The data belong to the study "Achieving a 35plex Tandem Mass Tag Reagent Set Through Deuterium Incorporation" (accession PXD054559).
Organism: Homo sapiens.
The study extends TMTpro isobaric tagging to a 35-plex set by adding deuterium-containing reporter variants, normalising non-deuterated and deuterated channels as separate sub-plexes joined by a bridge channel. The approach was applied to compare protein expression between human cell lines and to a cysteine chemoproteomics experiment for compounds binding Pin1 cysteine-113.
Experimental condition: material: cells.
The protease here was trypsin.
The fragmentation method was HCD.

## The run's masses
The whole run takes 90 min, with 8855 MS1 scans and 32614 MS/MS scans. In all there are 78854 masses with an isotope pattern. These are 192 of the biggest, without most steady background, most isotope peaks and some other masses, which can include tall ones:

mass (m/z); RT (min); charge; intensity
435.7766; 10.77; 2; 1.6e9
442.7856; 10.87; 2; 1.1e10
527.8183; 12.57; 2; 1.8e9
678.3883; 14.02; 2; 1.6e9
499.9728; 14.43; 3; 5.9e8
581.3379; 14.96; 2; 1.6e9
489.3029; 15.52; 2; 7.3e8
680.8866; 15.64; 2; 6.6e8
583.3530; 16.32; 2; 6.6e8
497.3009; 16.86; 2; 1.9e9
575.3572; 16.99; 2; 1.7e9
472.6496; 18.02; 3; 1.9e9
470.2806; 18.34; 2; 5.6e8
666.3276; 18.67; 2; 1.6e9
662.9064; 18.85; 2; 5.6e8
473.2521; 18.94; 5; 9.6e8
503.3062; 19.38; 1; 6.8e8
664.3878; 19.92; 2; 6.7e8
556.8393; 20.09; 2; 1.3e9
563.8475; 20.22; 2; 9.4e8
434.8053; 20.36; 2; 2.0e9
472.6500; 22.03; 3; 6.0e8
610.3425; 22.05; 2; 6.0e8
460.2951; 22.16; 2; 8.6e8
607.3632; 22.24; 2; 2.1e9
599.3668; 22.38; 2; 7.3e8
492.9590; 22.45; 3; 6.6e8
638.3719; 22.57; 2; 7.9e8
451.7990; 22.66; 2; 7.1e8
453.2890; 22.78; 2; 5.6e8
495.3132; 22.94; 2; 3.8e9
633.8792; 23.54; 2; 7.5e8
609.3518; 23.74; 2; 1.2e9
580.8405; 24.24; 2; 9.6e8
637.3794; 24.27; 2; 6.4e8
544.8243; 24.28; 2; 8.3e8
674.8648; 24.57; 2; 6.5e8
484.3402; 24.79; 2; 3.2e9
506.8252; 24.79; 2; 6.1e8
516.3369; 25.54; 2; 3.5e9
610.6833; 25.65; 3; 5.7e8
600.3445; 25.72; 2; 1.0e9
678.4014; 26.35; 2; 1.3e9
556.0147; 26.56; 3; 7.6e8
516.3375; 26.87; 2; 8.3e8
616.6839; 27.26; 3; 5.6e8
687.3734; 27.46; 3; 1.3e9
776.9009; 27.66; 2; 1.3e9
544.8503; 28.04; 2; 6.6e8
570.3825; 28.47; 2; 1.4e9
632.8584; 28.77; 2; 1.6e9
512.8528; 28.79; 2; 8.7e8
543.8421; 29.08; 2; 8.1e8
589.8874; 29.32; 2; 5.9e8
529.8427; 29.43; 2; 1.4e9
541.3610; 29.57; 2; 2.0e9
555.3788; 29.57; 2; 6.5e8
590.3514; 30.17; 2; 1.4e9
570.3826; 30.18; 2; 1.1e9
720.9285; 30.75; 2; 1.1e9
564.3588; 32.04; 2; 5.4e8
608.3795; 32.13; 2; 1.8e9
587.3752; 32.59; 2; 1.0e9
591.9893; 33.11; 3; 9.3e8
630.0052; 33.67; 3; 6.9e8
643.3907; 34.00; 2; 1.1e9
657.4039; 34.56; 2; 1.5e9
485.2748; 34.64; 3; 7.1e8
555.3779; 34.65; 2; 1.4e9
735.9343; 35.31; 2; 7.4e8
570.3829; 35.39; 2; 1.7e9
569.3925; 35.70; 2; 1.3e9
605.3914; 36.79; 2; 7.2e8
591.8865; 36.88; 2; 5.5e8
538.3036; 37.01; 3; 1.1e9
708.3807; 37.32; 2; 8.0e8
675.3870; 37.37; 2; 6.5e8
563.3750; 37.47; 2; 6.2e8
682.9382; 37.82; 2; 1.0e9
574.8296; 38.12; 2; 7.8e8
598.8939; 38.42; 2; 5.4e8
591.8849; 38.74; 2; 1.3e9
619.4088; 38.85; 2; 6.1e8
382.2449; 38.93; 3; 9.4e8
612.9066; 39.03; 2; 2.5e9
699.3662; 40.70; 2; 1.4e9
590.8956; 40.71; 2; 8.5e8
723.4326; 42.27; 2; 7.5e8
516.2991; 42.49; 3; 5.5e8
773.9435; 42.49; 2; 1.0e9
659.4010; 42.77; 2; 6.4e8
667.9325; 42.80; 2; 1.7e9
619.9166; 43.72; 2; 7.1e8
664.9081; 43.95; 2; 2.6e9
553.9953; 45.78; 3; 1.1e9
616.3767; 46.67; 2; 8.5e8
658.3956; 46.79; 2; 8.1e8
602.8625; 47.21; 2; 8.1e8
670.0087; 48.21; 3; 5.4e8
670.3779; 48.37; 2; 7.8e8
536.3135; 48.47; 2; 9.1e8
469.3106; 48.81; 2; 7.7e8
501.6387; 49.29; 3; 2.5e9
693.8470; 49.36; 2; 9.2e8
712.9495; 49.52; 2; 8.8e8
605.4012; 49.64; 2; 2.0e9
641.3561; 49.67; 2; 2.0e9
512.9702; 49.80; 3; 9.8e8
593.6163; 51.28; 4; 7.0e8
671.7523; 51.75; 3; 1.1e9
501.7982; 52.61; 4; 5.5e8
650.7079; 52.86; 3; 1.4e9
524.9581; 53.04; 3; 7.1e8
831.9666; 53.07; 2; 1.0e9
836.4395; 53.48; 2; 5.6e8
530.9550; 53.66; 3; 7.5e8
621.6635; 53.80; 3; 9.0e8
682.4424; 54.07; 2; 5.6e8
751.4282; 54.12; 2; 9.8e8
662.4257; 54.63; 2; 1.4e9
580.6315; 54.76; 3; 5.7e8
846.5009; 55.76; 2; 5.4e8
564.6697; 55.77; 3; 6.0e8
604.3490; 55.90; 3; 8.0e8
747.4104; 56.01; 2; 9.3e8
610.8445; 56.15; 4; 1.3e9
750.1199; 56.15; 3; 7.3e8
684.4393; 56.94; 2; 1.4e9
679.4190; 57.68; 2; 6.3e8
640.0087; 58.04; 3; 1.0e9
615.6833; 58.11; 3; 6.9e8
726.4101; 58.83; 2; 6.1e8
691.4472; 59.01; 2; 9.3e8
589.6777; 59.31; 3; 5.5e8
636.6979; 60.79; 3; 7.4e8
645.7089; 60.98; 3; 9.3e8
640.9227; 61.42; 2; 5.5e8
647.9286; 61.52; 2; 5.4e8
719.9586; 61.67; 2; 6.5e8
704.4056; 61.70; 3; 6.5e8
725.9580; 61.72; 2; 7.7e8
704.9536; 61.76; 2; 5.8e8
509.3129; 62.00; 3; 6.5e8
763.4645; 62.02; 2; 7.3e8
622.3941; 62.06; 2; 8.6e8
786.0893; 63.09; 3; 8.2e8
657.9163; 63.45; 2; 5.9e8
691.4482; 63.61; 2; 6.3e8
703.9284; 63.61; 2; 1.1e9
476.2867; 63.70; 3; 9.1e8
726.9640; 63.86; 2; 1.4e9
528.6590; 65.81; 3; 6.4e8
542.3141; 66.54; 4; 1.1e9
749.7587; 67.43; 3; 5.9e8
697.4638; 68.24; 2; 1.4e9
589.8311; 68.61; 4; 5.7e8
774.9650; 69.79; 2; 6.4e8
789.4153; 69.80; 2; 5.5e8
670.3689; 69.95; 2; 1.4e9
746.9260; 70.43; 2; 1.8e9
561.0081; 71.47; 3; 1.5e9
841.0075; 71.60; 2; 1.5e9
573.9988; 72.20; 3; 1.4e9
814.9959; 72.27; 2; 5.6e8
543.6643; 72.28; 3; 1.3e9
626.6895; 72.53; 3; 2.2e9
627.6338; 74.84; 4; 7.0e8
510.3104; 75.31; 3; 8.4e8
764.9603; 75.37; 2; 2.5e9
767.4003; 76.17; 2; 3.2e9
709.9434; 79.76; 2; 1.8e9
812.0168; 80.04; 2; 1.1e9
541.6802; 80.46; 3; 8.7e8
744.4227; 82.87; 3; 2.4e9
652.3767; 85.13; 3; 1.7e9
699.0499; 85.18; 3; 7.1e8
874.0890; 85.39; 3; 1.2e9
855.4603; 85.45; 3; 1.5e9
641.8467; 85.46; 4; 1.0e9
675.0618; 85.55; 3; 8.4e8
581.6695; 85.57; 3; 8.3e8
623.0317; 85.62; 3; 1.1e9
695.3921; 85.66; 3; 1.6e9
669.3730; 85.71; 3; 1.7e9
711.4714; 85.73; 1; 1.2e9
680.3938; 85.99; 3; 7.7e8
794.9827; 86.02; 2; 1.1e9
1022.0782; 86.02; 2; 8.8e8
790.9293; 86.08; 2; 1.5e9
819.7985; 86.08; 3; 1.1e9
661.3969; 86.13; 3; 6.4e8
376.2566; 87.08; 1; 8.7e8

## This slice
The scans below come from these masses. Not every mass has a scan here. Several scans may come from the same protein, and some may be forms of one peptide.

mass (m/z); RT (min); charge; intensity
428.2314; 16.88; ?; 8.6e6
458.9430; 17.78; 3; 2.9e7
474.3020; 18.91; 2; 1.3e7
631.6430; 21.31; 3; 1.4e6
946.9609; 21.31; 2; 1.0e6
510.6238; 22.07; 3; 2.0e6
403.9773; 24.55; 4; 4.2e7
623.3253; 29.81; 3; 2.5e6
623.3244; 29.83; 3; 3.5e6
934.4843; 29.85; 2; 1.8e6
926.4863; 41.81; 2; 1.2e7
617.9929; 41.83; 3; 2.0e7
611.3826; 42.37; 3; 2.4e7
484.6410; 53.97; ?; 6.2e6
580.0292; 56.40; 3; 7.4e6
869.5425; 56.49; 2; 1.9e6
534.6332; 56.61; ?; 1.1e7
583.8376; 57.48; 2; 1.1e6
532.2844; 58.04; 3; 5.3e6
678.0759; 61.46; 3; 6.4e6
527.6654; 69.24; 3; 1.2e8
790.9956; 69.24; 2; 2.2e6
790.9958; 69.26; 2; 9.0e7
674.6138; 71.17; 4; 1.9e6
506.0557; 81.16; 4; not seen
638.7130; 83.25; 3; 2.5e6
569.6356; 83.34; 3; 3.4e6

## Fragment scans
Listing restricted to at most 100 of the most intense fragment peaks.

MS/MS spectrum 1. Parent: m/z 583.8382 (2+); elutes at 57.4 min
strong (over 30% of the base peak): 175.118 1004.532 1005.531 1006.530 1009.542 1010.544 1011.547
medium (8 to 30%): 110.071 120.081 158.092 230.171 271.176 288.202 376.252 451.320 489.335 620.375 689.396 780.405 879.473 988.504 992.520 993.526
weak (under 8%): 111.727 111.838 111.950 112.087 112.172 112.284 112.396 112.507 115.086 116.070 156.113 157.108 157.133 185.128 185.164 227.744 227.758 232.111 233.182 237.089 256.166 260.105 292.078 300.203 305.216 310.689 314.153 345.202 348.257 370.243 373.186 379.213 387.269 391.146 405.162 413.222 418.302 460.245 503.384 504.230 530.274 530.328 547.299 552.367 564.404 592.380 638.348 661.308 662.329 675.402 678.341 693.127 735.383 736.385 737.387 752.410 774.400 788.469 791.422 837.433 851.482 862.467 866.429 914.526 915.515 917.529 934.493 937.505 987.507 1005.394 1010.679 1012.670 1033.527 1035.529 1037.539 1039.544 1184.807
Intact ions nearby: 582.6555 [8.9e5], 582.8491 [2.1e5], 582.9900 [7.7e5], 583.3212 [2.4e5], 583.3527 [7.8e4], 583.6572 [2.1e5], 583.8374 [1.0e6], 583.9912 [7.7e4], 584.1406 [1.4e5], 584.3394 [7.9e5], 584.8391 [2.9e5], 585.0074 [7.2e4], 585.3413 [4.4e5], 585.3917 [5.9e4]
Marked peaks:
175.118	y1
288.202	y2
387.269	y3
547.299	y4
678.341	y5
791.422	y6
376.252	b1
489.335	b2
620.375	b3
780.405	b4
879.473	b5
157.108	y1-18
158.092	y1-17
271.176	y2-17
370.243	y3-17
530.274	y4-17
661.308	y5-17
774.400	y6-17
348.257	a1
592.380	a3
752.410	a4
851.482	a5
391.146	internal MC[Carbamidomethyl]V
405.162	internal LMC[Carbamidomethyl]
504.230	internal LMC[Carbamidomethyl]V
112.087	R-17 immonium
305.216	whole tag
Ranking:
1. [TMTpro]-ALMC[Carbamidomethyl]VLR, probability 99%
Protein: Translation initiation factor IF-3, mitochondrial (MTIF3, Q9H2K0)

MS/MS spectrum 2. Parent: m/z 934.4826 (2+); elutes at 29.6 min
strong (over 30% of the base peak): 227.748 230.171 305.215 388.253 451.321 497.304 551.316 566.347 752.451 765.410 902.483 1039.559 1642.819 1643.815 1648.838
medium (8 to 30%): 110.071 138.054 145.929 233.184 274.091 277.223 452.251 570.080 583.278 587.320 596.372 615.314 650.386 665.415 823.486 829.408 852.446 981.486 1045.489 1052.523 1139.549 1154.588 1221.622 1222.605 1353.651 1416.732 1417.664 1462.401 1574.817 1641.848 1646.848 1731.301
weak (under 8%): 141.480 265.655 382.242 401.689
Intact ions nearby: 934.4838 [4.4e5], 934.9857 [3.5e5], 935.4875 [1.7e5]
Marked peaks:
451.321	y1
566.347	y2
665.415	y3
752.451	y4
823.486	y5
1039.559	y7
1154.588	y8
1416.732	y10
452.251	b1
615.314	b2
829.408	b4
1045.489	b6
1417.664	b10
551.316	b2-64
650.386	b3-64
765.410	b4-64
852.446	b5-64
981.486	b6-64
1052.523	b7-64
1139.549	b8-64
1353.651	b10-64
587.320	a2
902.483	precursor-64^2
305.215	whole tag
Ranking:
1. [TMTpro]-M[Oxidation]YVDSEASVDK[TMTpro], probability 99%
Protein: Delta-1-pyrroline-5-carboxylate synthase (ALDH18A1, P54886)

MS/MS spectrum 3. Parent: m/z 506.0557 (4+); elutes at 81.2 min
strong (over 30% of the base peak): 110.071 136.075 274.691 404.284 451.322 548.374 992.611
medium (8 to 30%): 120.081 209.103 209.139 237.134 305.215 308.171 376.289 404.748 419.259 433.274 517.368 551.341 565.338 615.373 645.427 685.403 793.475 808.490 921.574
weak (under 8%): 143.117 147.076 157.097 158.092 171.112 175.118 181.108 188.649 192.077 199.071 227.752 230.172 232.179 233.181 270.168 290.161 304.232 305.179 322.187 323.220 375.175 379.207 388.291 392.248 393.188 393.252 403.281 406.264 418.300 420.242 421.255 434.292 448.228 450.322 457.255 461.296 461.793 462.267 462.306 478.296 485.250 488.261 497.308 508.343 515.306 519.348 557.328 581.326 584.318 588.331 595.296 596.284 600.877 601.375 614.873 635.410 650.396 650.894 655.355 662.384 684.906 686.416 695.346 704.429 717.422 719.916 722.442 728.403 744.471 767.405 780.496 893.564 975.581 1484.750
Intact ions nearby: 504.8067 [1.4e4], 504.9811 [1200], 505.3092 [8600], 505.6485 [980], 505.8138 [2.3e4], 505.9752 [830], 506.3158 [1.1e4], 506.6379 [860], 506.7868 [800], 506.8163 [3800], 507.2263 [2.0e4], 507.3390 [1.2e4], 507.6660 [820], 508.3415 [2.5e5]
Marked peaks:
451.322	y1
548.374	y2
274.691	y2^2
635.410	y3
722.442	y4
793.475	y5
515.306	y7^2
404.284	b1
517.368	b2
645.427	b3
808.490	b4
921.574	b5
992.611	b6
565.338	b7^2
614.873	b8^2
650.396	b9^2
434.292	y1-17
704.429	y4-18
975.581	b6-17
684.906	b10-18^2
685.403	b10-17^2
376.289	a1
780.496	a4
143.117	internal VA-28
171.112	internal VA
181.108	internal AH-28
209.103	internal AH
209.139	internal HV-28
237.134	internal HV
308.171	internal AHV
322.187	internal LAH
379.207	internal AHVA
421.255	internal LAHV
485.250	internal YLAH
110.071	H immonium
136.075	Y immonium
305.215	whole tag
650.894	b9^2 M+1
Ranking:
1. [TMTpro]-VIQYLAHVASSPK[TMTpro], probability 99%
Protein: Myosin-14 (MYH14, Q7Z406)

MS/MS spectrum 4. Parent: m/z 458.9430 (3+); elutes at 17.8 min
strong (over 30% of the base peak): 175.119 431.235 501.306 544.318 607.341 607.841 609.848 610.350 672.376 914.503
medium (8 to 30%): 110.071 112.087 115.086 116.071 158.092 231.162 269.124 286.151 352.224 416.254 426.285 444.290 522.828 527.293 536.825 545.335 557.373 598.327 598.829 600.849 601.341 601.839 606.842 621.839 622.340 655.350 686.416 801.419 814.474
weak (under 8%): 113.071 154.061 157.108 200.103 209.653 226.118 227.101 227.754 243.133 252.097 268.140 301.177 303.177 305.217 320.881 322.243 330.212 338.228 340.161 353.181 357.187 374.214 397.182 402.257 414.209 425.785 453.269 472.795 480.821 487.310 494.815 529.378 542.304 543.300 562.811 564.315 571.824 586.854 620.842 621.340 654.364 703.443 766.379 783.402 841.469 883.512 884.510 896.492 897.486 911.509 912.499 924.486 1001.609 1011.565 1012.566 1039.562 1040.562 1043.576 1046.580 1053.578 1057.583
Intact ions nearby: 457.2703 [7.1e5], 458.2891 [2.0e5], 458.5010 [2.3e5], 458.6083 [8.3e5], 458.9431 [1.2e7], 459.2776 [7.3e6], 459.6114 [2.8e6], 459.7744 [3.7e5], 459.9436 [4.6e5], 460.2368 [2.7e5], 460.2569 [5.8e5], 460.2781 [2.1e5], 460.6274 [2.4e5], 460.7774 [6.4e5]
Marked peaks:
175.119	y1
303.177	y2
374.214	y3
431.235	y4
544.318	y5
672.376	y6
801.419	y7
914.503	y8
231.162	b1^2
703.443	b3
352.224	b3^2
416.254	b4^2
472.795	b5^2
1001.609	b6
501.306	b6^2
536.825	b7^2
600.849	b8^2
157.108	y1-18
158.092	y1-17
286.151	y2-17
357.187	y3-17
414.209	y4-17
527.293	y5-17
655.350	y6-17
783.402	y7-18
896.492	y8-18
897.486	y8-17
557.373	b2-17
686.416	b3-17
814.474	b4-17
453.269	precursor-17^3
200.103	internal AQ
243.133	internal LE
112.087	R-17 immonium
305.217	whole tag
Ranking:
1. [TMTpro]-RLEQLGAQR, probability 99%
Protein: NADPH--cytochrome P450 reductase (POR, P16435)

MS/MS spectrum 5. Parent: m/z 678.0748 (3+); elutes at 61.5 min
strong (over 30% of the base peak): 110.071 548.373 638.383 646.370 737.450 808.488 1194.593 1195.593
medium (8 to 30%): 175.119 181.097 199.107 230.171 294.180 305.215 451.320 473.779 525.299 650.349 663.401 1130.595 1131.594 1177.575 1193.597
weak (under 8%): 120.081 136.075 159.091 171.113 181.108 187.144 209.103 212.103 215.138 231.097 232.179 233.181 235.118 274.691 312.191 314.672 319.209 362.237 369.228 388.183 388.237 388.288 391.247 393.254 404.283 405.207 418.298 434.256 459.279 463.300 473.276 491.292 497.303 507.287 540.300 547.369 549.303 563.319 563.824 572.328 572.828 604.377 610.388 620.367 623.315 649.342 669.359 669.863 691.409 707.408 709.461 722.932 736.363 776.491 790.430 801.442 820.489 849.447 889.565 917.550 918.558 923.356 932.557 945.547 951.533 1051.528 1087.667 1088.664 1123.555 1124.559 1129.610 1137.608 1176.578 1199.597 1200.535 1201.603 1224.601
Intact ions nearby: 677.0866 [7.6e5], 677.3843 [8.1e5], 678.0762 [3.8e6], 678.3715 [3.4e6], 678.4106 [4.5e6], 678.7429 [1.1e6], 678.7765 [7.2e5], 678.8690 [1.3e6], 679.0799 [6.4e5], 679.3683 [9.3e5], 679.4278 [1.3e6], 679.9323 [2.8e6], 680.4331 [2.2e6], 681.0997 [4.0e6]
Marked peaks:
451.320	y1
548.373	y2
274.691	y2^2
663.401	y3
776.491	y4
889.565	y5
1087.667	y7
362.237	b1
525.299	b2
638.383	b3
737.450	b4
808.488	b5
945.547	b6
473.276	b6^2
572.328	b8^2
646.370	y3-17
507.287	b2-18
620.367	b3-18
563.319	b8-18^2
497.303	a2
610.388	a3
709.461	a4
917.550	a6
171.113	internal VA
181.097	internal PT-18
181.108	internal AH-28
187.144	internal TL-28
199.107	internal PT
209.103	internal AH
215.138	internal TL
235.118	internal HP
294.180	internal PTL-18
312.191	internal PTL
540.300	internal PTLID
110.071	H immonium
136.075	Y immonium
305.215	whole tag
572.828	b8^2 M+1
1088.664	y7 M+1
Ranking:
1. [TMTpro]-GYLVAHPTLIDPK[TMTpro], probability 99%
Protein: VWFA and cache domain-containing protein 1 (CACHD1, Q5VU97)

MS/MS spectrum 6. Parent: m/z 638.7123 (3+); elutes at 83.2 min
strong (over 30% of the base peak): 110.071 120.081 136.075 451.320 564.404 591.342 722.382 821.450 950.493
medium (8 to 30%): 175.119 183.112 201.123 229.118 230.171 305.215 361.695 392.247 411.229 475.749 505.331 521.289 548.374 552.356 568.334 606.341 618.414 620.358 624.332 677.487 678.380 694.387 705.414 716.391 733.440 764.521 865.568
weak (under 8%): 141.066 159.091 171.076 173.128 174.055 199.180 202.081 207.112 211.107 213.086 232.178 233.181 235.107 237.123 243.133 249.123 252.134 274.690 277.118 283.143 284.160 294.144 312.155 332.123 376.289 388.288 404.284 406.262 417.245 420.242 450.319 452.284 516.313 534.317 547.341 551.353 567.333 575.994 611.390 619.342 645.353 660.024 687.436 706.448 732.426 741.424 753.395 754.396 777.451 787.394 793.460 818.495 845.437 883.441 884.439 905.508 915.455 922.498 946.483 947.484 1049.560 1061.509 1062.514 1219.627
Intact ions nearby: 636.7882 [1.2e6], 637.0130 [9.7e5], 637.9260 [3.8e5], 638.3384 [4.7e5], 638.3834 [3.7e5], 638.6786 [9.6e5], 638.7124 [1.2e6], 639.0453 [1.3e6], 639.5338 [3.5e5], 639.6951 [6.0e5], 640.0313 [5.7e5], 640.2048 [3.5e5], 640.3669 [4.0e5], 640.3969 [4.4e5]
Marked peaks:
451.320	y1
564.404	y2
677.487	y3
764.521	y4
865.568	y5
547.341	y7^2
406.262	b1
534.317	b3
591.342	b4
722.382	b5
821.450	b6
950.493	b7
1049.560	b8
516.313	b3-18
1219.627	b10-18
694.387	a5
793.460	a6
922.498	a7
305.215	whole tag
Ranking:
1. [TMTpro]-TGAGMVEVTSLLK[TMTpro], probability 99%
Protein: Zinc finger protein 644 (ZNF644, Q9H582)

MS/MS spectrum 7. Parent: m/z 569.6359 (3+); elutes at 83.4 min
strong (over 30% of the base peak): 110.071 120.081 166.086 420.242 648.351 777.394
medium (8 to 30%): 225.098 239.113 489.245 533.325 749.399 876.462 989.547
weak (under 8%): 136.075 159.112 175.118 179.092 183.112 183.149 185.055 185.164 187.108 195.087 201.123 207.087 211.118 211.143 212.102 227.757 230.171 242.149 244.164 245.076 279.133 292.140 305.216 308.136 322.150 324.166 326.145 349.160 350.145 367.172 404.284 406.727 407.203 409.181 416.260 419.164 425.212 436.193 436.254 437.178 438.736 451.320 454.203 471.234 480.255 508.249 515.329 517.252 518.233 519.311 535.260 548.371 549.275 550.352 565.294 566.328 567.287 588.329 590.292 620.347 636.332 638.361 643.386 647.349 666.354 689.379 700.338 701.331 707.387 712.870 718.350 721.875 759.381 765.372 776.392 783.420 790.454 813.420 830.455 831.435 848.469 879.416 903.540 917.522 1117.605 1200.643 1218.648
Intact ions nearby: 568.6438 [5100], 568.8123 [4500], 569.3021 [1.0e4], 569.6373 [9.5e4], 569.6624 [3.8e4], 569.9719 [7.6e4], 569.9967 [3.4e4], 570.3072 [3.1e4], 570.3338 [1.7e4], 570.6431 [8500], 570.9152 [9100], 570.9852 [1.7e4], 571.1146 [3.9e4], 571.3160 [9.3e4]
Marked peaks:
166.086	y1
489.245	y4
590.292	y5
718.350	y6
831.435	y7
420.242	b1
533.325	b2
648.351	b3
777.394	b4
876.462	b5
989.547	b6
1117.605	b7
1218.648	b8
721.875	b10^2
471.234	y4-18
700.338	y6-18
701.331	y6-17
813.420	y7-18
759.381	b4-18
1200.643	b8-18
712.870	b10-18^2
749.399	a4
848.469	a5
159.112	internal SV-28
187.108	internal SV
207.087	internal HS-18
211.118	internal TH-28
225.098	internal HS
239.113	internal TH
242.149	internal LQ
245.076	internal DE
308.136	internal THS-18
324.166	internal HSV
326.145	internal THS
349.160	internal QTH-18
367.172	internal QTH
425.212	internal THSV
454.203	internal QTHS
480.255	internal LQTH
110.071	H immonium
120.081	F immonium
305.216	whole tag
Ranking:
1. [TMTpro]-DLDEVLQTHSVF, probability 99%
Protein: Ribosome maturation protein SBDS (SBDS, Q9Y3A5)

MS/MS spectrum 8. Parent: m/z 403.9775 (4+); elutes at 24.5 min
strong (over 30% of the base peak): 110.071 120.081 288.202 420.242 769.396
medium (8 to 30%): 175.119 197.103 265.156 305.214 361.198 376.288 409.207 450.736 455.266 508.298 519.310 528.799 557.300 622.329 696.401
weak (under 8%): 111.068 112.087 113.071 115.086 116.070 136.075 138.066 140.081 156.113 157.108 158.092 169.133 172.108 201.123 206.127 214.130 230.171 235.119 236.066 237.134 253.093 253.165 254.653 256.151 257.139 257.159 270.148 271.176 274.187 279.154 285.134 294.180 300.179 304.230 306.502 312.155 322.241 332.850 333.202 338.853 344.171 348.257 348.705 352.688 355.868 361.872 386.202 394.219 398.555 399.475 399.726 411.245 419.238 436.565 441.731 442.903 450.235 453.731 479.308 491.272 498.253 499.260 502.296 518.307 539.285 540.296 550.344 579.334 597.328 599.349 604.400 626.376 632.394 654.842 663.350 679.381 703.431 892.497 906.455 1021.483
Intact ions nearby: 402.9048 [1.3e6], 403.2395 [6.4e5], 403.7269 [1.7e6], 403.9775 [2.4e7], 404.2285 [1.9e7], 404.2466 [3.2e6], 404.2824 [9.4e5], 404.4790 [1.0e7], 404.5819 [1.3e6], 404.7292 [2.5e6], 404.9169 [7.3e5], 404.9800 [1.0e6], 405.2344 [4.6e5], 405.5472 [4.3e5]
Marked peaks:
175.119	y1
288.202	y2
502.296	y4
599.349	y5
300.179	y5^2
696.401	y6
348.705	y6^2
455.266	y8^2
528.799	y9^2
597.328	y10^2
398.555	y10^3
420.242	b1
557.300	b2
279.154	b2^2
352.688	b3^2
306.502	b5^3
338.853	b6^3
663.350	b9^2
157.108	y1-18
158.092	y1-17
271.176	y2-17
386.202	y3-17
679.381	y6-17
892.497	y8-17
539.285	b2-18
270.148	b2-18^2
450.736	b5-17^2
499.260	b6-17^2
654.842	b9-17^2
399.475	precursor-18^4
214.130	internal GR
257.139	internal HF-28
285.134	internal HF
294.180	internal PPV
312.155	internal PVD
361.198	internal FGR
409.207	internal PPVD
498.253	internal HFGR
110.071	H immonium
112.087	R-17 immonium
120.081	F immonium
305.214	whole tag
399.726	precursor-18^4 M+1
Ranking:
1. [TMTpro]-DHFGRPPVDIR, probability 99%
Protein: SR-related and CTD-associated factor 8 (SCAF8, Q9UPN6)

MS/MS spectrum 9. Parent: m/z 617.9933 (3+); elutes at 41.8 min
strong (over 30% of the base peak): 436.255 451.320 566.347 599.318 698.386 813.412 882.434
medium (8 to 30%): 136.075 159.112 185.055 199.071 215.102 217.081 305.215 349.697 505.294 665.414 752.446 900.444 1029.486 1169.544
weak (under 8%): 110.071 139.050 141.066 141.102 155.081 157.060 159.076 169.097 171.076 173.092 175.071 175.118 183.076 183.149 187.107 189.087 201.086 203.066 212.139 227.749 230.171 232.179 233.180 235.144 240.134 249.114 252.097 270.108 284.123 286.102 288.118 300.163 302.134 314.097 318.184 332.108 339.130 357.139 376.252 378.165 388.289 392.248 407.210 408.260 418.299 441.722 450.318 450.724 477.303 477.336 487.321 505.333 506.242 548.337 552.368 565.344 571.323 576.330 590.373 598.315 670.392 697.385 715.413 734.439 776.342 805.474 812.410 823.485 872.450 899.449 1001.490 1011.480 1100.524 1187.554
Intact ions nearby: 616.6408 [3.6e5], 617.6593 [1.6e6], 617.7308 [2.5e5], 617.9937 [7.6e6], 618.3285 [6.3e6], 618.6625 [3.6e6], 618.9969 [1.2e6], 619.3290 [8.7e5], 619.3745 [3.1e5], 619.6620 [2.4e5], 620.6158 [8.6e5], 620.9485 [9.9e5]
Relative to scan 2, the neutral mass is about 15.99 Da lighter. Recurring here: that scan's y1, y2, y3, y4 and y5. Shifted by that mass: that scan's b1 to 436.255, b2 to 599.318, b4 to 813.412, b6 to 1029.486.
Marked peaks:
451.320	y1
566.347	y2
665.414	y3
752.446	y4
823.485	y5
436.255	b1
599.318	b2
698.386	b3
813.412	b4
900.444	b5
1029.486	b6
1100.524	b7
1187.554	b8
548.337	y2-18
734.439	y4-18
805.474	y5-18
882.434	b5-18
1011.480	b6-18
1169.544	b8-18
408.260	a1
571.323	a2
670.392	a3
872.450	a5
1001.490	a6
141.066	internal AS-18
159.076	internal AS
159.112	internal SV-28
169.097	internal SV-18
173.092	internal EA-28
175.071	internal DS-28
183.076	internal EA-18
185.055	internal DS-18
187.107	internal SV
189.087	internal SE-28
199.071	internal SE-18
201.086	internal EA
203.066	internal DS
215.102	internal VD
217.081	internal SE
270.108	internal SEA-18
284.123	internal VDS-18
288.118	internal SEA
302.134	internal VDS
314.097	internal DSE-18
332.108	internal DSE
378.165	internal YVD
136.075	Y immonium
305.215	whole tag
Ranking:
1. [TMTpro]-MYVDSEASVDK[TMTpro], probability 99%
Protein: Delta-1-pyrroline-5-carboxylate synthase (ALDH18A1, P54886)

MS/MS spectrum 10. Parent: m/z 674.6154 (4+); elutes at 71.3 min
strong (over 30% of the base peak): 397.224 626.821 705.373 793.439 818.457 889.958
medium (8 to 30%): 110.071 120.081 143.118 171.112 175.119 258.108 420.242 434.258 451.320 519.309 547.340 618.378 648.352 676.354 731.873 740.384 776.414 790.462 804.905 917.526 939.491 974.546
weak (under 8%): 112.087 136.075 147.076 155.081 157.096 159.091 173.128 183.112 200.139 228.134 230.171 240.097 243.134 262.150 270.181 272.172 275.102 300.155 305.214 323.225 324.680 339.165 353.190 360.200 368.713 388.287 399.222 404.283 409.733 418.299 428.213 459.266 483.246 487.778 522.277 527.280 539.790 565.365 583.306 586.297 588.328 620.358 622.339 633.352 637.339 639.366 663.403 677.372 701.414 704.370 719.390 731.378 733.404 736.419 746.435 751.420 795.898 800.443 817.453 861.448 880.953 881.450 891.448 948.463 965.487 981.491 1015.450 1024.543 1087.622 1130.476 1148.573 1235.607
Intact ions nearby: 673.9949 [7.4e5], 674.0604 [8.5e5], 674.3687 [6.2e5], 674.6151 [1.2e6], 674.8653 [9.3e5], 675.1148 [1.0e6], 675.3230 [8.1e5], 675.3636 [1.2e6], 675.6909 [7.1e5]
Marked peaks:
175.119	y1
272.172	y2
639.366	y6
736.419	y7
368.713	y7^2
793.439	y8
397.224	y8^2
965.487	y10
483.246	y10^2
539.790	y11^2
360.200	y11^3
583.306	y12^2
626.821	y13^2
676.354	y14^2
740.384	y15^2
804.905	y16^2
861.448	y17^2
889.958	y18^2
939.491	y19^2
1024.543	y21^2
420.242	b1
519.309	b2
648.352	b3
705.373	b4
818.457	b5
917.526	b6
974.546	b7
1087.622	b8
622.339	y6-17
719.390	y7-17
776.414	y8-17
891.448	y9-17
948.463	y10-17
1148.573	y12-17
1235.607	y13-17
731.378	y15-18^2
731.873	y15-17^2
795.898	y16-18^2
880.953	y18-18^2
881.450	y18-17^2
800.443	b5-18
620.358	a3
677.372	a4
790.462	a5
143.118	internal GI-28
155.081	internal GP
157.096	internal VG
171.112	internal GI
200.139	internal QV-28
228.134	internal QV
240.097	internal EQ-18
243.134	internal LE
258.108	internal EQ
270.181	internal GIV
300.155	internal EGI
399.222	internal VEGI
428.213	internal GLEQ
112.087	R-17 immonium
305.214	whole tag
Ranking:
1. [TMTpro]-DVEGIVGLEQVSSLGDGPPGGRPR, probability 99%
Protein: Myosin-14 (MYH14, Q7Z406)

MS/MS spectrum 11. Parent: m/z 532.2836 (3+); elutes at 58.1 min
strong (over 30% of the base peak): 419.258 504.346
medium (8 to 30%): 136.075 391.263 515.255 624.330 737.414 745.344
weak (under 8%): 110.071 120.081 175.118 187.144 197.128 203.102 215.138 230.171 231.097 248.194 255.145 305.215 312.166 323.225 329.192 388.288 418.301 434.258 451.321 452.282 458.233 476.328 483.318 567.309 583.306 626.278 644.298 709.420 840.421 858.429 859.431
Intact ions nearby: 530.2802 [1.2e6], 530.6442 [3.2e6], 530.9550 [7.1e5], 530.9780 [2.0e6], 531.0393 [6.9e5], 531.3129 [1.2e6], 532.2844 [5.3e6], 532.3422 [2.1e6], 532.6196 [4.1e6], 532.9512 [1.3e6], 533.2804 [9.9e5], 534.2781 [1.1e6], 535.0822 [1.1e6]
Marked peaks:
175.118	y1
329.192	y3
458.233	y4
515.255	y5
644.298	y6
745.344	y7
858.429	y8
452.282	b1
567.309	b2
624.330	b3
737.414	b4
255.145	y2-17
312.166	y3-17
840.421	y8-18
709.420	a4
120.081	F immonium
305.215	whole tag
Ranking:
1. [TMTpro]-FDGILTEGEGPR, probability 99%
Protein: ERO1-like protein alpha (ERO1A, Q96HE7)

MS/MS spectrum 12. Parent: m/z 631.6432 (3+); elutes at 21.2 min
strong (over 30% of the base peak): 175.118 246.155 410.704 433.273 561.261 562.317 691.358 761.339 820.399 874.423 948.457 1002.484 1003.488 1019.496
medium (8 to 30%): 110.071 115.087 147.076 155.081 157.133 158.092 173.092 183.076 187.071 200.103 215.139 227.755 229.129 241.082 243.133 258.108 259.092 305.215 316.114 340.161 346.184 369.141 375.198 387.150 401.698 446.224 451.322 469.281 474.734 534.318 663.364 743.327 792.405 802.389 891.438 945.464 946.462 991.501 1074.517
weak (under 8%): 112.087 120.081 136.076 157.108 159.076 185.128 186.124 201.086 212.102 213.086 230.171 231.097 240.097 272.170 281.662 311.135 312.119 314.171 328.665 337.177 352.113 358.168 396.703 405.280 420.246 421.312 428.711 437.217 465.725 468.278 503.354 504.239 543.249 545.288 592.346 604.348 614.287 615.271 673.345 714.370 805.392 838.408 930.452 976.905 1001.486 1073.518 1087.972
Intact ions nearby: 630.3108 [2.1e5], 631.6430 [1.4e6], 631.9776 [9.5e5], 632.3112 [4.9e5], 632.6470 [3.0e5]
Marked peaks:
175.118	y1
246.155	y2
375.198	y3
504.239	y4
561.261	y5
761.339	y7
874.423	y8
945.464	y9
1002.484	y10
1073.518	y11
433.273	b1
562.317	b2
691.358	b3
820.399	b4
891.438	b5
948.457	b6
1019.496	b7
157.108	y1-18
158.092	y1-17
229.129	y2-17
358.168	y3-17
543.249	y5-18
614.287	y6-18
615.271	y6-17
743.327	y7-18
428.711	y8-18^2
545.288	b2-17
673.345	b3-18
802.389	b4-18
930.452	b6-18
1001.486	b7-18
405.280	a1
534.318	a2
663.364	a3
792.405	a4
991.501	a7
157.133	internal AL-28
159.076	internal GE-28
173.092	internal EA-28
183.076	internal EA-18
185.128	internal AL
187.071	internal GE
200.103	internal AGA
201.086	internal EA
215.139	internal LE-28
231.097	internal EE-28
240.097	internal EAG-18
241.082	internal EE-18
243.133	internal LE
258.108	internal EAG
259.092	internal EE
314.171	internal ALE
316.114	internal GEE
387.150	internal EEAG
112.087	R-17 immonium
305.215	whole tag
946.462	y9 M+1
1003.488	y10 M+1
Ranking:
1. [TMTpro]-QEEEAGALEAGEEAR, probability 99%
Protein: Myosin-14 (MYH14, Q7Z406)

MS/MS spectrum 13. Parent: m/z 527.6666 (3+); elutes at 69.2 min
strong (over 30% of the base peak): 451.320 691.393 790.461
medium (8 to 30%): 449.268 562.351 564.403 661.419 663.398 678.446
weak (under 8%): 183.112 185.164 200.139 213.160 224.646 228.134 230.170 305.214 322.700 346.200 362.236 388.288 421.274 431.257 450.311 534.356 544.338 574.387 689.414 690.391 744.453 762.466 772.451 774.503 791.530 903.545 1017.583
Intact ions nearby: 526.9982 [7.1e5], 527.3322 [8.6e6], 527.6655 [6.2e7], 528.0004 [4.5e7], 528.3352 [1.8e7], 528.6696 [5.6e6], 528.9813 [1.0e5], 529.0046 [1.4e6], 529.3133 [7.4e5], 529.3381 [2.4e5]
Marked peaks:
451.320	y1
564.403	y2
678.446	y3
791.530	y4
362.236	b1
449.268	b2
562.351	b3
691.393	b4
790.461	b5
903.545	b6
1017.583	b7
661.419	y3-17
774.503	y4-17
431.257	b2-18
544.338	b3-18
772.451	b5-18
421.274	a2
534.356	a3
663.398	a4
762.466	a5
185.164	internal VL-28
200.139	internal LN-28
213.160	internal VL
228.134	internal LN
305.214	whole tag
Ranking:
1. [TMTpro]-GSLEVLNLK[TMTpro], probability 99%
Protein: Ribosome maturation protein SBDS (SBDS, Q9Y3A5)

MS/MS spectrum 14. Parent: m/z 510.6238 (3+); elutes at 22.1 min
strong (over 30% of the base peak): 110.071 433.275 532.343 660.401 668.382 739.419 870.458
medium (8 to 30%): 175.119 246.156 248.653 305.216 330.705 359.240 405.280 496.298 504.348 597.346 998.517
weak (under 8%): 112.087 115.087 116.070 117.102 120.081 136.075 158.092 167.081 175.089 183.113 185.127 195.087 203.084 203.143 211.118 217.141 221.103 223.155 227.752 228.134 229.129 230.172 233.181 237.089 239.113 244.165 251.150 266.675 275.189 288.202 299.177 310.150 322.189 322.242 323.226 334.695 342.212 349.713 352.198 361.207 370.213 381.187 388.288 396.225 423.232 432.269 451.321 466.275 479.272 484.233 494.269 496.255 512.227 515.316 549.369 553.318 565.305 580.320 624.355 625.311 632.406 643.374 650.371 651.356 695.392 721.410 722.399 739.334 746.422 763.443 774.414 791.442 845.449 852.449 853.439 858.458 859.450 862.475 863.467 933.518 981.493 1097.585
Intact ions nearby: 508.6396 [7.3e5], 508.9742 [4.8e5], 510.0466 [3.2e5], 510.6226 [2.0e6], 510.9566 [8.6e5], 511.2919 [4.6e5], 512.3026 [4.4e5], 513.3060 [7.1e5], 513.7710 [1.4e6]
Marked peaks:
175.119	y1
246.156	y2
359.240	y3
496.298	y4
248.653	y4^2
597.346	y5
299.177	y5^2
668.382	y6
334.695	y6^2
739.419	y7
370.213	y7^2
870.458	y8
998.517	y9
1097.585	y10
433.275	b1
532.343	b2
660.401	b3
791.442	b4
862.475	b5
933.518	b6
158.092	y1-17
229.129	y2-17
342.212	y3-17
479.272	y4-17
580.320	y5-17
650.371	y6-18
651.356	y6-17
721.410	y7-18
722.399	y7-17
361.207	y7-18^2
852.449	y8-18
853.439	y8-17
981.493	y9-17
515.316	b2-17
643.374	b3-17
774.414	b4-17
845.449	b5-17
405.280	a1
504.348	a2
632.406	a3
763.443	a4
175.089	internal MA-28
185.127	internal IA
203.084	internal MA
211.118	internal TH-28
221.103	internal TH-18
223.155	internal HI-28
228.134	internal VQ
239.113	internal TH
251.150	internal HI
310.150	internal ATH
322.189	internal HIA
352.198	internal THI
381.187	internal AATH
423.232	internal ATHI
110.071	H immonium
112.087	R-17 immonium
305.216	whole tag
Ranking:
1. [TMTpro]-QVQMAATHIAR, probability 99%
Protein: Transcription initiation factor IIB (GTF2B, Q00403)

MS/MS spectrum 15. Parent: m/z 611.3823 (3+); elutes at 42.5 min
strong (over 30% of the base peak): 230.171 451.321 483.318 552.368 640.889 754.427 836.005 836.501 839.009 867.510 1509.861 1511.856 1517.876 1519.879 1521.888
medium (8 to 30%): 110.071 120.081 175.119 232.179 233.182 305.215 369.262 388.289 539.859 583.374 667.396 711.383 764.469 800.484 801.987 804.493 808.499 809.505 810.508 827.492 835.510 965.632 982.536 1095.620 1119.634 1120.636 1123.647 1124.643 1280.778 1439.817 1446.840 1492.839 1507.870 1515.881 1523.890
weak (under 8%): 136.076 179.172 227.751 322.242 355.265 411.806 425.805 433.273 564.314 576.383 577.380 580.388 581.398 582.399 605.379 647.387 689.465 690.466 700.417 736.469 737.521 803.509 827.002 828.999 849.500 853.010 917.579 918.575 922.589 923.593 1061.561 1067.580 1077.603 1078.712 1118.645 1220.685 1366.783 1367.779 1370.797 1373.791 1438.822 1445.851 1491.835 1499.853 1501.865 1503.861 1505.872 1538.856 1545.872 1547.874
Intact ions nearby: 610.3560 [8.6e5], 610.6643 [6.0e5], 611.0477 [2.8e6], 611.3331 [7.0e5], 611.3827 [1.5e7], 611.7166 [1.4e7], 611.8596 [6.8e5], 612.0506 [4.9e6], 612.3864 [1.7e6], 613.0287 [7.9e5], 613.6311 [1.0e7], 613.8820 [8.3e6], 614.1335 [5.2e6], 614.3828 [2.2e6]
Marked peaks:
451.321	y1
552.368	y2
667.396	y3
754.427	y4
867.510	y5
982.536	y6
1095.620	y7
737.521	b1
369.262	b1^2
425.805	b2^2
965.632	b3
483.318	b3^2
1078.712	b4
539.859	b4^2
583.374	b5^2
1280.778	b6
640.889	b6^2
849.500	y5-18
1077.603	y7-18
605.379	precursor-18^3
305.215	whole tag
Ranking:
1. [TMTpro]-K[TMTpro]LDLSDTK[TMTpro], probability 99%
Protein: Retinol dehydrogenase 11 (RDH11, Q8TC12) (or a close relative)

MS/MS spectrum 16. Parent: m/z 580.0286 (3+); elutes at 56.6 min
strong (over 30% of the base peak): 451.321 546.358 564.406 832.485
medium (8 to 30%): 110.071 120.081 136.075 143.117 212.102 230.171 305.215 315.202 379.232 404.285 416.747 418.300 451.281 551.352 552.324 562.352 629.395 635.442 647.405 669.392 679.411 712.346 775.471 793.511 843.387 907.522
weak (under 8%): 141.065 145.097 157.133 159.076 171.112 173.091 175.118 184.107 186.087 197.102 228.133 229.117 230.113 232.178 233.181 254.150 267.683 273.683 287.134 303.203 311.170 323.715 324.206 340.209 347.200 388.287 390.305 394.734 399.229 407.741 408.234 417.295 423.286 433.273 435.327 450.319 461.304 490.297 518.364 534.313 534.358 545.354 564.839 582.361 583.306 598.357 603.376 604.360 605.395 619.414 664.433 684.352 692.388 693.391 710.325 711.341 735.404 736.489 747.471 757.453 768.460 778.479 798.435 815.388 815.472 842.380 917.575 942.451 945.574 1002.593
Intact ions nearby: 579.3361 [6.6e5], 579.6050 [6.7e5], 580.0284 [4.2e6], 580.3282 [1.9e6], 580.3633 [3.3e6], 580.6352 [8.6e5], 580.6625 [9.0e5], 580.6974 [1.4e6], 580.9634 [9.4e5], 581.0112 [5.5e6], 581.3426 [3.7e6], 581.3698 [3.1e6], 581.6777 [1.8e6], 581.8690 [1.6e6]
Marked peaks:
451.321	y1
564.406	y2
635.442	y3
736.489	y4
793.511	y5
418.300	b1
546.358	b2
647.405	b3
775.471	b4
832.485	b5
945.574	b6
1002.593	b7
629.395	b3-18
757.453	b4-18
390.305	a1
518.364	a2
619.414	a3
747.471	a4
917.575	a6
141.065	internal GT-18
143.117	internal GL-28
145.097	internal TA-28
159.076	internal GT
171.112	internal GL
173.091	internal TA
186.087	internal QG
212.102	internal QT-18
228.133	internal GLG
230.113	internal QT
287.134	internal TQG
305.215	whole tag
Ranking:
1. [TMTpro]-LQTQGLGTALK[TMTpro], probability 99%
Protein: ERO1-like protein alpha (ERO1A, Q96HE7) (or a close relative)

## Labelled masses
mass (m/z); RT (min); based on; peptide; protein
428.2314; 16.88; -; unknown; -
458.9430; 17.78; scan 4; [TMTpro]-RLEQLGAQR; POR
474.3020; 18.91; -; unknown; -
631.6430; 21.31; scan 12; [TMTpro]-QEEEAGALEAGEEAR; MYH14
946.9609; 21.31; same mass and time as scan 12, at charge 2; [TMTpro]-QEEEAGALEAGEEAR; MYH14
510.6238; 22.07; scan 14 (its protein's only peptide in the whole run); [TMTpro]-QVQMAATHIAR; GTF2B (rests on one peptide)
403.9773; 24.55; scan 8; [TMTpro]-DHFGRPPVDIR; SCAF8
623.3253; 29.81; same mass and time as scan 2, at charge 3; [TMTpro]-M[Oxidation]YVDSEASVDK[TMTpro]; ALDH18A1
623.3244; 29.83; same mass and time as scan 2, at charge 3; [TMTpro]-M[Oxidation]YVDSEASVDK[TMTpro]; ALDH18A1
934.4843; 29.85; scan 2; [TMTpro]-M[Oxidation]YVDSEASVDK[TMTpro]; ALDH18A1
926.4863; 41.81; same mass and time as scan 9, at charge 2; [TMTpro]-MYVDSEASVDK[TMTpro]; ALDH18A1
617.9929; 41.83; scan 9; [TMTpro]-MYVDSEASVDK[TMTpro]; ALDH18A1
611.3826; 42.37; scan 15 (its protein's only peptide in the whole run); [TMTpro]-K[TMTpro]LDLSDTK[TMTpro]; RDH11 (or a close relative) (rests on one peptide)
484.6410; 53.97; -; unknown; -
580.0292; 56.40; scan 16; [TMTpro]-LQTQGLGTALK[TMTpro]; ERO1A (or a close relative)
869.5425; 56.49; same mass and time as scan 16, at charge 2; [TMTpro]-LQTQGLGTALK[TMTpro]; ERO1A (or a close relative)
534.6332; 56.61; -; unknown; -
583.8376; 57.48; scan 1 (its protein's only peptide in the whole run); [TMTpro]-ALMC[Carbamidomethyl]VLR; MTIF3 (rests on one peptide)
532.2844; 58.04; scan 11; [TMTpro]-FDGILTEGEGPR; ERO1A
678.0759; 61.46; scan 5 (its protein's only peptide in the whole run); [TMTpro]-GYLVAHPTLIDPK[TMTpro]; CACHD1 (rests on one peptide)
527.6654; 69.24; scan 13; [TMTpro]-GSLEVLNLK[TMTpro]; SBDS
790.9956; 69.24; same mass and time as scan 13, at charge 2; [TMTpro]-GSLEVLNLK[TMTpro]; SBDS
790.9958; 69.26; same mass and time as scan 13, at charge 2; [TMTpro]-GSLEVLNLK[TMTpro]; SBDS
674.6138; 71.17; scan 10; [TMTpro]-DVEGIVGLEQVSSLGDGPPGGRPR; MYH14
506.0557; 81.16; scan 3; [TMTpro]-VIQYLAHVASSPK[TMTpro]; MYH14
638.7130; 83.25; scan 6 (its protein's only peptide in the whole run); [TMTpro]-TGAGMVEVTSLLK[TMTpro]; ZNF644 (rests on one peptide)
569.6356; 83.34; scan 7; [TMTpro]-DLDEVLQTHSVF; SBDS

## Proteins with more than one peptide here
- Scans 3, 10 and 12: 3 peptides of Myosin-14 (MYH14, Q7Z406). These scans cover residues 211-223, 640-663 and 1397-1411 of its 1995 residues.
- Scans 7 and 13: 2 peptides of Ribosome maturation protein SBDS (SBDS, Q9Y3A5). These scans cover residues 46-57 and 232-240 of its 250 residues.
- Scans 11 and 16: 2 peptides of ERO1-like protein alpha (ERO1A, Q96HE7). These scans cover residues 288-299 and 403-413 of its 468 residues. 1 of the peptides could also come from a close relative.